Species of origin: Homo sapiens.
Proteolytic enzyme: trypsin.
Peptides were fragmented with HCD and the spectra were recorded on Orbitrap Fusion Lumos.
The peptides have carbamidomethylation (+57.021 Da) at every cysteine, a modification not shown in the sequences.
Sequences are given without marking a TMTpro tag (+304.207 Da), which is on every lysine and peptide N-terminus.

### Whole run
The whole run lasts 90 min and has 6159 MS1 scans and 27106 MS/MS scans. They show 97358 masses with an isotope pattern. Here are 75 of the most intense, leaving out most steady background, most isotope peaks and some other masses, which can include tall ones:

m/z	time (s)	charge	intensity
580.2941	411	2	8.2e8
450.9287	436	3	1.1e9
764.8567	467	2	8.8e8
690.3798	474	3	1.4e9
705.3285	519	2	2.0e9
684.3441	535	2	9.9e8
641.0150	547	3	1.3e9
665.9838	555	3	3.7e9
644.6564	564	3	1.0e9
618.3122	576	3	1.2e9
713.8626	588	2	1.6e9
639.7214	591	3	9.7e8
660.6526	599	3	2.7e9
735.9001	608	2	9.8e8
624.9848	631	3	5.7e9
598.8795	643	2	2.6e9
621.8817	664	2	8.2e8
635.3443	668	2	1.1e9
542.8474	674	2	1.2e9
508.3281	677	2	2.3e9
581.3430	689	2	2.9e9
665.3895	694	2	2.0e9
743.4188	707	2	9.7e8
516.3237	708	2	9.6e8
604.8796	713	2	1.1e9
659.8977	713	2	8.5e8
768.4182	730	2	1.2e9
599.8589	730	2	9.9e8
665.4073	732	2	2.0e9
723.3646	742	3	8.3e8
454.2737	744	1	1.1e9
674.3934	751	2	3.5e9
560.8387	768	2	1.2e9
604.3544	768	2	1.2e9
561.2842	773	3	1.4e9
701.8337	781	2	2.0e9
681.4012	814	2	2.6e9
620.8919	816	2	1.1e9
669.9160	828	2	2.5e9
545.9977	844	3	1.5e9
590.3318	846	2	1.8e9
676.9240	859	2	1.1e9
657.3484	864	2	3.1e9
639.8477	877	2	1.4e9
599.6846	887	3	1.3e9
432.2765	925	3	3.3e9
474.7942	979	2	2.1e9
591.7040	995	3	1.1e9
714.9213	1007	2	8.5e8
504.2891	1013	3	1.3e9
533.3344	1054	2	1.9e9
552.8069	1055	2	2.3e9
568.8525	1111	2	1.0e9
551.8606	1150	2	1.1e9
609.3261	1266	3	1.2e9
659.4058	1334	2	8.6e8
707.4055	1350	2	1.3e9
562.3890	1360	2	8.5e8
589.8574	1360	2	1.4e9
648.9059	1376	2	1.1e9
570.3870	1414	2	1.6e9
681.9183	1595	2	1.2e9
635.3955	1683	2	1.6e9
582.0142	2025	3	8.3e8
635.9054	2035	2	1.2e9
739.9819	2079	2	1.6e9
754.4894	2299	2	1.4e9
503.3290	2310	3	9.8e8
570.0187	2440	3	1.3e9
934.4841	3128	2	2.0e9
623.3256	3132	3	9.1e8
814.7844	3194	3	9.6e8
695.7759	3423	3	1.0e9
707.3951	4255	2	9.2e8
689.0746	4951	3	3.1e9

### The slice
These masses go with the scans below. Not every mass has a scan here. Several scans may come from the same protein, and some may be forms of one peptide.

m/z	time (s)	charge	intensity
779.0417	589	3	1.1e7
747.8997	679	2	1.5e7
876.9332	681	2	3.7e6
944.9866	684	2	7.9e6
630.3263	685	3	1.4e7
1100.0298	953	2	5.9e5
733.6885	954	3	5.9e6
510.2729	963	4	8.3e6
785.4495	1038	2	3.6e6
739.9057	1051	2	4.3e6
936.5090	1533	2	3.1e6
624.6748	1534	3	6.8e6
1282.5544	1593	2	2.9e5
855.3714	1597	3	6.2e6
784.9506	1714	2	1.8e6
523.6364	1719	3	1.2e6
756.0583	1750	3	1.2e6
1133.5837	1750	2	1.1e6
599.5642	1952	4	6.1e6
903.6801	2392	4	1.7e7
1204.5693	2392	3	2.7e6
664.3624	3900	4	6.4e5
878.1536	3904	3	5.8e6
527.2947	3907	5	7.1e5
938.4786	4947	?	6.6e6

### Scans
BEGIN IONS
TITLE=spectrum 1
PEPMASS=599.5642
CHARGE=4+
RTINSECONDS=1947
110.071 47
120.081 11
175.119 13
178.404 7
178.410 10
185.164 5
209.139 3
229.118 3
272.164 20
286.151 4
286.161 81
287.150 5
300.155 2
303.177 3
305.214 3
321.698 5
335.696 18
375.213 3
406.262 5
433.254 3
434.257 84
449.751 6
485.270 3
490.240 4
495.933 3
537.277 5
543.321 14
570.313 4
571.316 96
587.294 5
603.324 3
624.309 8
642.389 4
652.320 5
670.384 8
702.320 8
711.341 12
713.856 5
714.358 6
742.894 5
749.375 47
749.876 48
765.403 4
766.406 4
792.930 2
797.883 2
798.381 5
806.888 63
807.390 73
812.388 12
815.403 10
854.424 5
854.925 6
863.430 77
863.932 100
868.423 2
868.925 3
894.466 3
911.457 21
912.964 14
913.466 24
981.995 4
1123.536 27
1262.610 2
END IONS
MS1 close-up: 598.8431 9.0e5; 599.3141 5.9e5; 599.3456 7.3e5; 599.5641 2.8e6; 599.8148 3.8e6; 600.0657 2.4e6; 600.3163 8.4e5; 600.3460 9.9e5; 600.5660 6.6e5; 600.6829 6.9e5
Candidate: EHVIDAFRPDVTSSSFQR (99%)
Assigned peaks: 175.119 [y1], 303.177 [y2], 537.277 [y4], 624.309 [y5], 711.341 [y6], 812.388 [y7], 911.457 [y8], 1123.536 [y10], 713.856 [y12++], 749.375 [y13++], 806.888 [y14++], 863.430 [y15++], 912.964 [y16++], 434.257 [b1], 571.316 [b2], 286.161 [b2++], 670.384 [b3], 335.696 [b3++], 449.751 [b5++], 485.270 [b6++], 742.894 [b10++], 286.151 [y2-NH3], 1262.610 [y11-NH3], 797.883 [y14-H2O++], 798.381 [y14-NH3++], 854.424 [y15-H2O++], 854.925 [y15-NH3++], 406.262 [a1], 543.321 [a2], 642.389 [a3], 229.118 [int. ID], 300.155 [int. IDA], 375.213 [int. AFR], 490.240 [int. DAFR], 110.071 [imm(H)], 120.081 [imm(F)], 305.214 [intact tag], 714.358 [y12++ iso1], 749.876 [y13++ iso1], 807.390 [y14++ iso1], 863.932 [y15++ iso1], 913.466 [y16++ iso1]

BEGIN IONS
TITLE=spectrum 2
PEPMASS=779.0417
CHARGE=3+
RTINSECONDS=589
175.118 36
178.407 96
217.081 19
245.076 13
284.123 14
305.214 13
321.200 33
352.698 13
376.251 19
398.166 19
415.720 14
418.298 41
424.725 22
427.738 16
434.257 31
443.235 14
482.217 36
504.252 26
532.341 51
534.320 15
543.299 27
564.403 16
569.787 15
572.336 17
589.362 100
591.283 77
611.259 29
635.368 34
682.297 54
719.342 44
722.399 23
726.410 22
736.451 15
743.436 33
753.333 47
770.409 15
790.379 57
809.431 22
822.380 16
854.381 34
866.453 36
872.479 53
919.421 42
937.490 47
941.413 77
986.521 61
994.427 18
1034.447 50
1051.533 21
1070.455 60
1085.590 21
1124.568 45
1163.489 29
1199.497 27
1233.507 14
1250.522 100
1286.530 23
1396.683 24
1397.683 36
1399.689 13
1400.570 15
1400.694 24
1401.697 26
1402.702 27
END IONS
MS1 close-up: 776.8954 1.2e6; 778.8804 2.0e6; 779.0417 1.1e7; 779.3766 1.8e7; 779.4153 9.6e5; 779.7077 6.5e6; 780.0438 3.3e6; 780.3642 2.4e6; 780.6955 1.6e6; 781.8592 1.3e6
Candidate: LNGPGENVSEDEAQSSNQR (99%)
Assigned peaks: 175.118 [y1], 504.252 [y4], 591.283 [y5], 719.342 [y6], 790.379 [y7], 919.421 [y8], 1034.447 [y9], 1163.489 [y10], 1250.522 [y11], 418.298 [b1], 532.341 [b2], 589.362 [b3], 743.436 [b5], 872.479 [b6], 986.521 [b7], 1085.590 [b8], 1233.507 [y11-NH3], 572.336 [b3-NH3], 726.410 [b5-NH3], 217.081 [int. SE], 245.076 [int. ED], 284.123 [int. PGE], 398.166 [int. PGEN], 305.214 [intact tag]

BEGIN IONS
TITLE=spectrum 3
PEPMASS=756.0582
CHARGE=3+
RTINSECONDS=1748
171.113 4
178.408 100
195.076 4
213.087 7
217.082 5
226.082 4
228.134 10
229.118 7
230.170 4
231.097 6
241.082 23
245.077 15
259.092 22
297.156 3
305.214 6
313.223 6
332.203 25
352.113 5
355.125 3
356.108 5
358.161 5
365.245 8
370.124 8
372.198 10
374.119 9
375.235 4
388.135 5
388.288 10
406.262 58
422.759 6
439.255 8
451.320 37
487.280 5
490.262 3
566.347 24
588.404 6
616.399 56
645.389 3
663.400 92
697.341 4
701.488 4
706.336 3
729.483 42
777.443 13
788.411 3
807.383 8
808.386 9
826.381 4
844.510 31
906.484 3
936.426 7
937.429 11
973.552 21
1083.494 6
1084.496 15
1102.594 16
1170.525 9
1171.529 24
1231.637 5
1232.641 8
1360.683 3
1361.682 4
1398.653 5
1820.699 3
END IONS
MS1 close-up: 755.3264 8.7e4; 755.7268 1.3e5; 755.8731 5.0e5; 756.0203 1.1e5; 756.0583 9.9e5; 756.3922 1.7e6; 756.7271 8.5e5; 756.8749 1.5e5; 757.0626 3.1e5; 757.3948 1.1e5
Candidate: TPLLDEEEEENPDK (99%)
Assigned peaks: 451.320 [y1], 566.347 [y2], 663.400 [y3], 332.203 [y3++], 777.443 [y4], 906.484 [y5], 406.262 [b1], 616.399 [b3], 729.483 [b4], 844.510 [b5], 973.552 [b6], 1102.594 [b7], 1231.637 [b8], 1360.683 [b9], 645.389 [y3-H2O], 588.404 [a3], 701.488 [a4], 213.087 [int. PD], 217.082 [int. DE-CO], 229.118 [int. LD], 231.097 [int. EE-CO], 241.082 [int. EE-H2O], 245.077 [int. DE], 259.092 [int. EE], 356.108 [int. DEE-H2O], 358.161 [int. LDE], 370.124 [int. EEE-H2O], 374.119 [int. DEE], 388.135 [int. EEE], 439.255 [int. PLLD], 697.341 [int. PLLDEE], 305.214 [intact tag], 1361.682 [b9 iso1]

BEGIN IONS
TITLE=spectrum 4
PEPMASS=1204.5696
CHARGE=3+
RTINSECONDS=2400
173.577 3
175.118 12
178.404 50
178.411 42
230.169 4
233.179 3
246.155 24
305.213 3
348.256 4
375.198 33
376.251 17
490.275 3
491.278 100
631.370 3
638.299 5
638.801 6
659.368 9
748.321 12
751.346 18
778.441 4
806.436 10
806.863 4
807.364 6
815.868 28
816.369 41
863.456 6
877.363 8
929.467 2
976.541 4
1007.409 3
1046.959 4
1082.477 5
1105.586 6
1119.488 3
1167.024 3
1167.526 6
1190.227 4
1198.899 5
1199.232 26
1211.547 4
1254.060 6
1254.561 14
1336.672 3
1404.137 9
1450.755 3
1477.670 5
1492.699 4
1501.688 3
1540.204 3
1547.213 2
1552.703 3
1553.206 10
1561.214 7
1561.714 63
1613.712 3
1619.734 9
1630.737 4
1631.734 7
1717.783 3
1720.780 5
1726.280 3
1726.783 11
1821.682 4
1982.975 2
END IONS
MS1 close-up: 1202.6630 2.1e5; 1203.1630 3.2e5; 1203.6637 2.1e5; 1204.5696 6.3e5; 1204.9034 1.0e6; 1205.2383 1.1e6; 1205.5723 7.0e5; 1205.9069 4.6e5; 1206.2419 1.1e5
Candidate: ADPAFGLESSGIAGTTSDEPERIEESGNDEAR (99%)
Assigned peaks: 175.118 [y1], 246.155 [y2], 375.198 [y3], 748.321 [y7], 877.363 [y8], 1119.488 [y10], 638.299 [y11++], 1501.688 [y13], 751.346 [y13++], 1630.737 [y14], 815.868 [y14++], 1167.024 [y22++], 1254.060 [y24++], 1561.214 [y30++], 376.251 [b1], 491.278 [b2], 659.368 [b4], 806.436 [b5], 863.456 [b6], 976.541 [b7], 1105.586 [b8], 1336.672 [b11], 1613.712 [y14-NH3], 806.863 [y14-H2O++], 1552.703 [y30-NH3++], 348.256 [a1], 631.370 [a4], 778.441 [a5], 1198.899 [parent-NH3+++], 305.213 [intact tag], 638.801 [y11++ iso1], 807.364 [y14-H2O++ iso1], 816.369 [y14++ iso1], 1167.526 [y22++ iso1], 1254.561 [y24++ iso1], 1553.206 [y30-NH3++ iso1], 1631.734 [y14 iso1]

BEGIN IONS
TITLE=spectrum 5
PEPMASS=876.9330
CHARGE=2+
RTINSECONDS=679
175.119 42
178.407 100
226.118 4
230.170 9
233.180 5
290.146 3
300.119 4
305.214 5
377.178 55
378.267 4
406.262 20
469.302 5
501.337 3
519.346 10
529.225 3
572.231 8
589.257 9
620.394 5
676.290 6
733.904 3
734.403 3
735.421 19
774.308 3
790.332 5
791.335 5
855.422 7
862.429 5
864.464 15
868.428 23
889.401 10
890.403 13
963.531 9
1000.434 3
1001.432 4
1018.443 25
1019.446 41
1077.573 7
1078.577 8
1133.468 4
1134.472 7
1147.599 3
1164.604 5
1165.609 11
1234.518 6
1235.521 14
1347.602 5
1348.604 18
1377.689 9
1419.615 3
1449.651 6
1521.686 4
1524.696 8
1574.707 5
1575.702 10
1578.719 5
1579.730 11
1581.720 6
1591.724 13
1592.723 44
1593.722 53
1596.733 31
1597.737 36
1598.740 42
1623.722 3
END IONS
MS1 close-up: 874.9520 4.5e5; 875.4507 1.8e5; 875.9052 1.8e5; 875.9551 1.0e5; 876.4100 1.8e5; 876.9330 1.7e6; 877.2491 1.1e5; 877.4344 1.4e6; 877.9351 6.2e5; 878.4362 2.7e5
Candidate: TLTDEVNSPDSDR (99%)
Assigned peaks: 175.119 [y1], 290.146 [y2], 377.178 [y3], 589.257 [y5], 676.290 [y6], 790.332 [y7], 889.401 [y8], 1018.443 [y9], 1133.468 [y10], 1234.518 [y11], 1347.602 [y12], 406.262 [b1], 519.346 [b2], 620.394 [b3], 735.421 [b4], 864.464 [b5], 963.531 [b6], 1077.573 [b7], 1164.604 [b8], 572.231 [y5-NH3], 1000.434 [y9-H2O], 501.337 [b2-H2O], 378.267 [a1], 300.119 [int. SPD], 305.214 [intact tag], 1078.577 [b7 iso1]

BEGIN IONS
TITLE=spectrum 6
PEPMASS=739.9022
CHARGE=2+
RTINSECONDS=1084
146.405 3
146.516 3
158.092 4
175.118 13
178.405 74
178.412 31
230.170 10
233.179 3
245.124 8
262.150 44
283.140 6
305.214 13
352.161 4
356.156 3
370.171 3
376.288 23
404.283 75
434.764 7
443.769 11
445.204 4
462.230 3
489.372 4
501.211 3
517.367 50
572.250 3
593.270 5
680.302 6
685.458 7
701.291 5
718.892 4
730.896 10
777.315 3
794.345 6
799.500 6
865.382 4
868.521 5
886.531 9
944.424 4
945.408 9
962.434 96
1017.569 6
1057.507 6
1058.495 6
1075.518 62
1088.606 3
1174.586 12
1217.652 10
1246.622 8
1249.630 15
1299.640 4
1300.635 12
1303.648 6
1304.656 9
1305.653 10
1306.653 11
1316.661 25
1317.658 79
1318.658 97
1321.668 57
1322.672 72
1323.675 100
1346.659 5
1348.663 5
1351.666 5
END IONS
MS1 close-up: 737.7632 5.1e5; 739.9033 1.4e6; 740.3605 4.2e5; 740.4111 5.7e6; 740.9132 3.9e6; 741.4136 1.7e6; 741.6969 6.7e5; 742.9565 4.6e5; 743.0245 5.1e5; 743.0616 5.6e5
Candidate: VLPANSMAESR (99%)
Assigned peaks: 175.118 [y1], 262.150 [y2], 462.230 [y4], 593.270 [y5], 680.302 [y6], 794.345 [y7], 865.382 [y8], 962.434 [y9], 1075.518 [y10], 404.283 [b1], 517.367 [b2], 685.458 [b4], 799.500 [b5], 886.531 [b6], 1017.569 [b7], 1088.606 [b8], 1217.652 [b9], 158.092 [y1-NH3], 245.124 [y2-NH3], 445.204 [y4-NH3], 777.315 [y7-NH3], 944.424 [y9-H2O], 945.408 [y9-NH3], 1057.507 [y10-H2O], 1058.495 [y10-NH3], 868.521 [b6-H2O], 376.288 [a1], 489.372 [a2], 730.896 [parent-H2O++], 283.140 [int. PAN], 370.171 [int. PANS], 501.211 [int. PANSM], 572.250 [int. PANSMA], 305.214 [intact tag]

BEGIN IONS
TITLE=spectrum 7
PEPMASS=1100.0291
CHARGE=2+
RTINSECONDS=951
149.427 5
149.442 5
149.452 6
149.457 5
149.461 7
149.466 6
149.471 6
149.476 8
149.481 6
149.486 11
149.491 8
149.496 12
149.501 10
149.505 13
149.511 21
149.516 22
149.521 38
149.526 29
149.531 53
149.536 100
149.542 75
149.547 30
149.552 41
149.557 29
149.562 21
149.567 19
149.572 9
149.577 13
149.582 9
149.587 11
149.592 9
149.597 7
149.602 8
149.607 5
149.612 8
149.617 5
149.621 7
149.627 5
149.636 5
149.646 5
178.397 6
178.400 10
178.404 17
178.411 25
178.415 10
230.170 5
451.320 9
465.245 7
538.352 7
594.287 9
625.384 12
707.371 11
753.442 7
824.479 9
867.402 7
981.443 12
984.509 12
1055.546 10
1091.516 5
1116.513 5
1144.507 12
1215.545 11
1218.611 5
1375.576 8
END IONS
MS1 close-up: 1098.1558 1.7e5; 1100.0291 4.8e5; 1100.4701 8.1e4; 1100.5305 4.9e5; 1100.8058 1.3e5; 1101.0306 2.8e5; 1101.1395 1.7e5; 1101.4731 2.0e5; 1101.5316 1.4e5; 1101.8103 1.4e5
Candidate: CELCNYACAQSSK (99%)
Assigned peaks: 451.320 [y1], 538.352 [y2], 625.384 [y3], 753.442 [y4], 824.479 [y5], 984.509 [y6], 1055.546 [y7], 1218.611 [y8], 465.245 [b1], 594.287 [b2], 707.371 [b3], 867.402 [b4], 981.443 [b5], 1144.507 [b6], 1215.545 [b7], 1375.576 [b8], 1116.513 [a6], 1091.516 [parent-NH3++]

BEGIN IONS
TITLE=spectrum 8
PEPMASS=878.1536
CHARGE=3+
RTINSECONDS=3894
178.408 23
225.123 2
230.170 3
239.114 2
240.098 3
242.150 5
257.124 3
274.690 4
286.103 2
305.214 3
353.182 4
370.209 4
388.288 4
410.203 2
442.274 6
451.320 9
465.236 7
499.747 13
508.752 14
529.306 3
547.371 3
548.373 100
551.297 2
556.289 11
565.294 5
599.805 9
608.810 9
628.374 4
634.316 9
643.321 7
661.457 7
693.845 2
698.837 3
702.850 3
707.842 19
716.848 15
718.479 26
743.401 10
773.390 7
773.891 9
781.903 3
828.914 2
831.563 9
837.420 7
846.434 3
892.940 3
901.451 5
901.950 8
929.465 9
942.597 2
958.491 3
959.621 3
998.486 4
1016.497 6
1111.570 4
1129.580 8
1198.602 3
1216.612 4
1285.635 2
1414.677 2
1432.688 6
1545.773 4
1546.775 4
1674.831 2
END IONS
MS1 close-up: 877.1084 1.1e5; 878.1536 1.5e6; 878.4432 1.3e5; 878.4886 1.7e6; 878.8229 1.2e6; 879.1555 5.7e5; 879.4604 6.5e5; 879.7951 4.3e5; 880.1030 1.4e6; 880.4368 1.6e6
Candidate: HSVDGESLSSELQQLGLPK (99%)
Assigned peaks: 451.320 [y1], 548.373 [y2], 274.690 [y2++], 661.457 [y3], 718.479 [y4], 831.563 [y5], 959.621 [y6], 442.274 [b1], 529.306 [b2], 628.374 [b3], 743.401 [b4], 929.465 [b6], 465.236 [b6++], 1016.497 [b7], 508.752 [b7++], 1129.580 [b8], 565.294 [b8++], 1216.612 [b9], 608.810 [b9++], 1432.688 [b11], 716.848 [b11++], 1545.773 [b12], 773.390 [b12++], 837.420 [b13++], 901.451 [b14++], 942.597 [y6-NH3], 998.486 [b7-H2O], 499.747 [b7-H2O++], 1111.570 [b8-H2O], 556.289 [b8-H2O++], 1198.602 [b9-H2O], 599.805 [b9-H2O++], 1285.635 [b10-H2O], 643.321 [b10-H2O++], 1414.677 [b11-H2O], 707.842 [b11-H2O++], 828.914 [b13-NH3++], 892.940 [b14-NH3++], 242.150 [int. LQ], 257.124 [int. QQ], 370.209 [int. LQQ], 305.214 [intact tag], 773.891 [b12++ iso1], 901.950 [b14++ iso1], 1546.775 [b12 iso1]

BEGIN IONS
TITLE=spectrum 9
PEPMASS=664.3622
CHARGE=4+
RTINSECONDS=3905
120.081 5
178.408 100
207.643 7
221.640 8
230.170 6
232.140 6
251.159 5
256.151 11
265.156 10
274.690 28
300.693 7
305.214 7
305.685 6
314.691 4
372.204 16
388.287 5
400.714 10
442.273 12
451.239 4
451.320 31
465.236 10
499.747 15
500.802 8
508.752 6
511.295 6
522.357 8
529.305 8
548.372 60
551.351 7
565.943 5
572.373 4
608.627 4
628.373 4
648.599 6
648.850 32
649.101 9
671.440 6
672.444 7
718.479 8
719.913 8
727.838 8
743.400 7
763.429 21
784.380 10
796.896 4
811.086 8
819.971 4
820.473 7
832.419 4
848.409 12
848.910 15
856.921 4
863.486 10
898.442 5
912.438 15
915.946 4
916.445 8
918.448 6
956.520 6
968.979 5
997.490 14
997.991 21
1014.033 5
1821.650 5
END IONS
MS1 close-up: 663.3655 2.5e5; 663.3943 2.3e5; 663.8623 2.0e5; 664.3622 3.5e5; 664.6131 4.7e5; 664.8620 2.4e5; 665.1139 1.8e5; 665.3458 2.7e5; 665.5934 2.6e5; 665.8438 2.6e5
Relative to scan 8, this peptide measures about 21.98 Da heavier. Recurring here: scan 8's b3, b4, b6++, b7++, y1, y2, y2++ and y4. Moved by the same mass, divided by the ion's charge: scan 8's b11++ to 727.838, b12++ to 784.380, b13++ to 848.409, b14++ to 912.438.
Candidate: HSVDGESLSSELQQLGLPK with a sodium ion in place of a proton (+21.982 Da); the site is not settled (90%)
Assigned peaks: 451.320 [y1], 548.372 [y2], 274.690 [y2++], 718.479 [y4], 719.913 [y10++], 763.429 [y11++], 819.971 [y12++], 863.486 [y13++], 956.520 [y15++], 1014.033 [y16++], 442.273 [b1], 221.640 [b1++], 529.305 [b2], 265.156 [b2++], 628.373 [b3], 314.691 [b3++], 743.400 [b4], 372.204 [b4++], 400.714 [b5++], 465.236 [b6++], 508.752 [b7++], 727.838 [b11++], 784.380 [b12++], 848.409 [b13++], 912.438 [b14++], 968.979 [b15++], 997.490 [b16++], 511.295 [b2-H2O], 256.151 [b2-H2O++], 305.685 [b3-H2O++], 499.747 [b7-H2O++], 305.214 [intact tag], 820.473 [y12++ iso1], 848.910 [b13++ iso1], 997.991 [b16++ iso1]

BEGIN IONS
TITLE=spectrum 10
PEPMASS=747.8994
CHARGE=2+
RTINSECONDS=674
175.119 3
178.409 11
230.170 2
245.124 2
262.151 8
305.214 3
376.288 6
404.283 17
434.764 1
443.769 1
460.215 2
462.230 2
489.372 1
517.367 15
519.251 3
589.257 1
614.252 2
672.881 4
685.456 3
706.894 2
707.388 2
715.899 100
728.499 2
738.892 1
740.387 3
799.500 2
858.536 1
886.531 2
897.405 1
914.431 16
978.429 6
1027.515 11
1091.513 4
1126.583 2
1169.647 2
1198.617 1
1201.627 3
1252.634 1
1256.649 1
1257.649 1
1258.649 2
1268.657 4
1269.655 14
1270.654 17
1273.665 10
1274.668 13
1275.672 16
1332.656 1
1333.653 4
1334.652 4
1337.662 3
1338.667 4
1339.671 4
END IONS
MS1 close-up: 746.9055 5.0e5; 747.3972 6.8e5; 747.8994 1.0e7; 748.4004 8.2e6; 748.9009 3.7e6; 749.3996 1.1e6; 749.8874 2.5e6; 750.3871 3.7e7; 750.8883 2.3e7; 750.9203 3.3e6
Compared with scan 6, the neutral mass is about 15.99 Da heavier. Shared peaks include that scan's b1, b2, b4, b5, b6, y1, y2 and y4. Shifted by that mass: that scan's y9 to 978.429, y10 to 1091.513.
Candidate: VLPANSM[+15.9949]AESR (99%)
Assigned peaks: 175.119 [y1], 262.151 [y2], 462.230 [y4], 978.429 [y9], 1091.513 [y10], 404.283 [b1], 517.367 [b2], 685.456 [b4], 799.500 [b5], 886.531 [b6], 245.124 [y2-NH3], 914.431 [y9-CH4SO], 1027.515 [y10-CH4SO], 1169.647 [b9-CH4SO], 376.288 [a1], 489.372 [a2], 858.536 [a6], 715.899 [parent-CH4SO++], 738.892 [parent-H2O++], 305.214 [intact tag]

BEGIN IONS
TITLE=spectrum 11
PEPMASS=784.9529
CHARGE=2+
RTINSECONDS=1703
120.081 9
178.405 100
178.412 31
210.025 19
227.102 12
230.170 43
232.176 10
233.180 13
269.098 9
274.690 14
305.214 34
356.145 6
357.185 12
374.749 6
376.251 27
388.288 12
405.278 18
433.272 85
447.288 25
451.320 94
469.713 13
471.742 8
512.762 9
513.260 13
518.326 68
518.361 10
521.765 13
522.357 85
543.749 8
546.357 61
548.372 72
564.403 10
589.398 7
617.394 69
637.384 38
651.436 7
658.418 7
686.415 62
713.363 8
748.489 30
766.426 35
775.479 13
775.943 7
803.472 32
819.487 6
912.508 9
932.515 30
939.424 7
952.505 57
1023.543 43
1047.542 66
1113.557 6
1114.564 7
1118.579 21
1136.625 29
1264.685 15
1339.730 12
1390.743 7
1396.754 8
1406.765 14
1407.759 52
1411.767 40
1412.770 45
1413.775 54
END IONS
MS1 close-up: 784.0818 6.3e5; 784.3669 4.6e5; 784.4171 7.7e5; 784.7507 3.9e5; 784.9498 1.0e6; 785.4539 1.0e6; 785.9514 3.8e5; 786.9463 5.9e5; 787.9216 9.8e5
Candidate: QLAWEDAK (99%)
Assigned peaks: 451.320 [y1], 522.357 [y2], 637.384 [y3], 766.426 [y4], 952.505 [y5], 1023.543 [y6], 1136.625 [y7], 433.272 [b1], 546.357 [b2], 617.394 [b3], 803.472 [b4], 932.515 [b5], 1047.542 [b6], 1118.579 [b7], 405.278 [a1], 518.361 [a2], 589.398 [a3], 775.479 [a4], 775.943 [parent-H2O++], 305.214 [intact tag]

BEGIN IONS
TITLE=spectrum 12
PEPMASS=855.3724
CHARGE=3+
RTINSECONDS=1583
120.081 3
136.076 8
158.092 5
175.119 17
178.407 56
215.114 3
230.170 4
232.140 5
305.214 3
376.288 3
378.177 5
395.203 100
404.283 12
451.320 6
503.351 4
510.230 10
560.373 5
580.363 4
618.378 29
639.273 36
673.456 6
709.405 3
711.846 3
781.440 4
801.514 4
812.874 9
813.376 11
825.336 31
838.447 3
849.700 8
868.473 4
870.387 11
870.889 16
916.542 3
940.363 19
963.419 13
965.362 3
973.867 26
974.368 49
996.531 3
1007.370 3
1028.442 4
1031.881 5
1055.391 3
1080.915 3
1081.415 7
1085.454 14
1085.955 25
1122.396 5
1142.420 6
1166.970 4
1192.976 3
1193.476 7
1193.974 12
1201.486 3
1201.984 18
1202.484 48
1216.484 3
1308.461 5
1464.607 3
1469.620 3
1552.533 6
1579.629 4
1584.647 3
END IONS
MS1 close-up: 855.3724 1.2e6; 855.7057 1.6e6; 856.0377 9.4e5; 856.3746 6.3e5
Candidate: VVDYSQFQESDDADEDYGR with a sodium ion in place of a proton (+21.982 Da); the site is not settled (90%)
Assigned peaks: 175.119 [y1], 232.140 [y2], 395.203 [y3], 510.230 [y4], 639.273 [y5], 825.336 [y7], 940.363 [y8], 1055.391 [y9], 1142.420 [y10], 973.867 [y16++], 1080.915 [y18++], 404.283 [b1], 503.351 [b2], 618.378 [b3], 781.440 [b4], 868.473 [b5], 996.531 [b6], 158.092 [y1-NH3], 215.114 [y2-NH3], 378.177 [y3-NH3], 965.362 [y16-NH3++], 376.288 [a1], 849.700 [parent-NH3+++], 120.081 [imm(F)], 136.076 [imm(Y)], 305.214 [intact tag], 974.368 [y16++ iso1], 1081.415 [y18++ iso1]

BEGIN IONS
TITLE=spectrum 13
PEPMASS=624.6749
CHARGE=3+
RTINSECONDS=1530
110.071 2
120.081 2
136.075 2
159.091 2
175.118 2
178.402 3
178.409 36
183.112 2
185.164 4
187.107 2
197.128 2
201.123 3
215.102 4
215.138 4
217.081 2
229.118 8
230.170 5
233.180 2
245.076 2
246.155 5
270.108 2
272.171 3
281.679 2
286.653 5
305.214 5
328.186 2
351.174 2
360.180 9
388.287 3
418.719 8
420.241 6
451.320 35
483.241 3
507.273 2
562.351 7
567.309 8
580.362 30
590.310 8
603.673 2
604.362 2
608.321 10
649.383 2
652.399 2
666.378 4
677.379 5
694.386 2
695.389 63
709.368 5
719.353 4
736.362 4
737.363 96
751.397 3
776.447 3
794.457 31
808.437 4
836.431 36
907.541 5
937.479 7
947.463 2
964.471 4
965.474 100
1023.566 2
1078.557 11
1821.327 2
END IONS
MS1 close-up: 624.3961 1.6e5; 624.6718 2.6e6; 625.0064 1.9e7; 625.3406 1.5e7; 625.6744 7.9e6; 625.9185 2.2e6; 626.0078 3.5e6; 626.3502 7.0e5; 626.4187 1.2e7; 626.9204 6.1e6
Candidate: DSTEVEIVDEK (99%)
Assigned peaks: 451.320 [y1], 580.362 [y2], 695.389 [y3], 794.457 [y4], 907.541 [y5], 420.241 [b1], 507.273 [b2], 608.321 [b3], 737.363 [b4], 836.431 [b5], 965.474 [b6], 1078.557 [b7], 562.351 [y2-H2O], 281.679 [y2-H2O++], 677.379 [y3-H2O], 776.447 [y4-H2O], 590.310 [b3-H2O], 719.353 [b4-H2O], 947.463 [b6-H2O], 709.368 [a4], 808.437 [a5], 937.479 [a6], 187.107 [int. VD-CO], 201.123 [int. EV-CO], 215.102 [int. VD], 217.081 [int. DE-CO], 229.118 [int. EV], 245.076 [int. DE], 328.186 [int. IVD], 305.214 [intact tag]

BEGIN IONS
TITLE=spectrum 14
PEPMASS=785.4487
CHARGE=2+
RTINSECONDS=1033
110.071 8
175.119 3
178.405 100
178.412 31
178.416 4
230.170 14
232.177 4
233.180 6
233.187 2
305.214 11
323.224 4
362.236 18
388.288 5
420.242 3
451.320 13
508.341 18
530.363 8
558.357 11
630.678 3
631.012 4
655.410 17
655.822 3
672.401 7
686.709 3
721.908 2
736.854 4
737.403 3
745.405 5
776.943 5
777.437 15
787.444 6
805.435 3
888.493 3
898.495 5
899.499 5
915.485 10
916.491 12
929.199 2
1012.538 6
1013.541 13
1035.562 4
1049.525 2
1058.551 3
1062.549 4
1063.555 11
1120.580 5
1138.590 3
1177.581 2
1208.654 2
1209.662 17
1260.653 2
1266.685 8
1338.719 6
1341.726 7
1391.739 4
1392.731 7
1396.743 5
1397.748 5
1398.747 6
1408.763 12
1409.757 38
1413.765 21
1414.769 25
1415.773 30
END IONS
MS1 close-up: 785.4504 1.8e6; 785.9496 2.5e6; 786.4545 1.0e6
Candidate: GPVNNEFGK (99%)
Assigned peaks: 451.320 [y1], 508.341 [y2], 655.410 [y3], 898.495 [y5], 1012.538 [y6], 1208.654 [y8], 362.236 [b1], 558.357 [b3], 672.401 [b4], 915.485 [b6], 1062.549 [b7], 530.363 [a3], 305.214 [intact tag]

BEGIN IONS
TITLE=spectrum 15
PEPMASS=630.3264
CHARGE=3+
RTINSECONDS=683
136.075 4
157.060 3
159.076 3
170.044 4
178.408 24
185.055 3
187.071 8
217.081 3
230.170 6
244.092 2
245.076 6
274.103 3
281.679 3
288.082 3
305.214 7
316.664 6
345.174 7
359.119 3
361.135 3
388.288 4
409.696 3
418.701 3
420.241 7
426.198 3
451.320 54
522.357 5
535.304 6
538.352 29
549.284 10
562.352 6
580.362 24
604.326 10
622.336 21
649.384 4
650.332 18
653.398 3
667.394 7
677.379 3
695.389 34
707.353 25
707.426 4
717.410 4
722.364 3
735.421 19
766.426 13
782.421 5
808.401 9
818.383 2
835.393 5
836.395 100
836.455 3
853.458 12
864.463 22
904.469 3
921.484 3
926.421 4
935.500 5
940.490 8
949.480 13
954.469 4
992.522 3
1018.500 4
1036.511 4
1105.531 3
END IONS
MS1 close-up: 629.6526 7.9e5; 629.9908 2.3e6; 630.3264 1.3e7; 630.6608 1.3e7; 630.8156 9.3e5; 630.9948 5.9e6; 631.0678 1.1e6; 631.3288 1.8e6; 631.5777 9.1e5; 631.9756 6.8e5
Candidate: TESLEAGDDESK (99%)
Assigned peaks: 451.320 [y1], 538.352 [y2], 667.394 [y3], 782.421 [y4], 954.469 [y6], 535.304 [b2], 622.336 [b3], 735.421 [b4], 864.463 [b5], 935.500 [b6], 992.522 [b7], 649.384 [y3-H2O], 604.326 [b3-H2O], 717.410 [b4-H2O], 707.426 [a4], 244.092 [int. AGD], 288.082 [int. GDD], 359.119 [int. AGDD], 305.214 [intact tag]
Likely also present: DETGELSSADEK (3+), giving 549.284 [b2], 580.362 [y2], 650.332 [b3], 695.389 [y3], 707.353 [b4], 766.426 [y4], 836.395 [b5], 853.458 [y5], 940.490 [y6], 949.480 [b6], 1036.511 [b7]

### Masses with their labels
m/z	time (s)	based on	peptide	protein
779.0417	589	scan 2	LNGPGENVSEDEAQSSNQR	LARP1B
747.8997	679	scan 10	VLPANSM[+15.9949]AESR	ATP2B4
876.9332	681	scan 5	TLTDEVNSPDSDR	SMARCC2
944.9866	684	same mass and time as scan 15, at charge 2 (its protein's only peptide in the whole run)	TESLEAGDDESK	ZC3H13 (rests on one peptide)
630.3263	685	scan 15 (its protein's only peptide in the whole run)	TESLEAGDDESK	ZC3H13 (rests on one peptide)
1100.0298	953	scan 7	CELCNYACAQSSK	BCL11B (or a close relative)
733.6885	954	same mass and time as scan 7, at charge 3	CELCNYACAQSSK	BCL11B (or a close relative)
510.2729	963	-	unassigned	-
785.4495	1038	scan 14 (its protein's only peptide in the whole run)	GPVNNEFGK	ZNF184 (rests on one peptide)
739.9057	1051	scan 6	VLPANSMAESR	ATP2B4
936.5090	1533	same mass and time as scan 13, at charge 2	DSTEVEIVDEK	LARP1B
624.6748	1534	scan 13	DSTEVEIVDEK	LARP1B
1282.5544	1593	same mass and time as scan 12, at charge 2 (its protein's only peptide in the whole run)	VVDYSQFQESDDADEDYGR with a sodium ion in place of a proton (+21.982 Da) (unlocalised)	NUCKS1 (rests on one peptide)
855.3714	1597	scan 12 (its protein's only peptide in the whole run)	VVDYSQFQESDDADEDYGR + a sodium ion in place of a proton (+21.982 Da) (site open)	NUCKS1 (rests on one peptide)
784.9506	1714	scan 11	QLAWEDAK	LARP1B
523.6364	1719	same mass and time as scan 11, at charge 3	QLAWEDAK	LARP1B
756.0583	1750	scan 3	TPLLDEEEEENPDK	ATP2B4
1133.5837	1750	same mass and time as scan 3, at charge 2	TPLLDEEEEENPDK	ATP2B4
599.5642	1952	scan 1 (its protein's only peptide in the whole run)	EHVIDAFRPDVTSSSFQR	TRAF2 (rests on one peptide)
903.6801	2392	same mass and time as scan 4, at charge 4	ADPAFGLESSGIAGTTSDEPERIEESGNDEAR	SMARCC2
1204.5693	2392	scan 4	ADPAFGLESSGIAGTTSDEPERIEESGNDEAR	SMARCC2
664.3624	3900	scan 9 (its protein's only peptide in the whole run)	HSVDGESLSSELQQLGLPK with a sodium ion in place of a proton (+21.982 Da) (unlocalised)	COMMD4 (rests on one peptide)
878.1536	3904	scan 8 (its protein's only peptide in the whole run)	HSVDGESLSSELQQLGLPK	COMMD4 (rests on one peptide)
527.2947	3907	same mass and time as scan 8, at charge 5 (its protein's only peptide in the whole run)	HSVDGESLSSELQQLGLPK	COMMD4 (rests on one peptide)
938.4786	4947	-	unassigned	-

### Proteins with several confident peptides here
- Scans 2, 11 and 13: 3 peptides of La-related protein 1B (LARP1B, Q659C4). These scans cover residues 52-70, 275-285 and 759-766 of its 914 residues.
- Scans 3, 6 and 10: 2 peptides of Plasma membrane calcium-transporting ATPase 4 (ATP2B4, P23634). These scans cover residues 8-18 and 1181-1194 of its 1241 residues.
- Scans 4 and 5: 2 peptides of SWI/SNF complex subunit SMARCC2 (SMARCC2, Q8TAQ2). These scans cover residues 276-288 and 729-760 of its 1214 residues.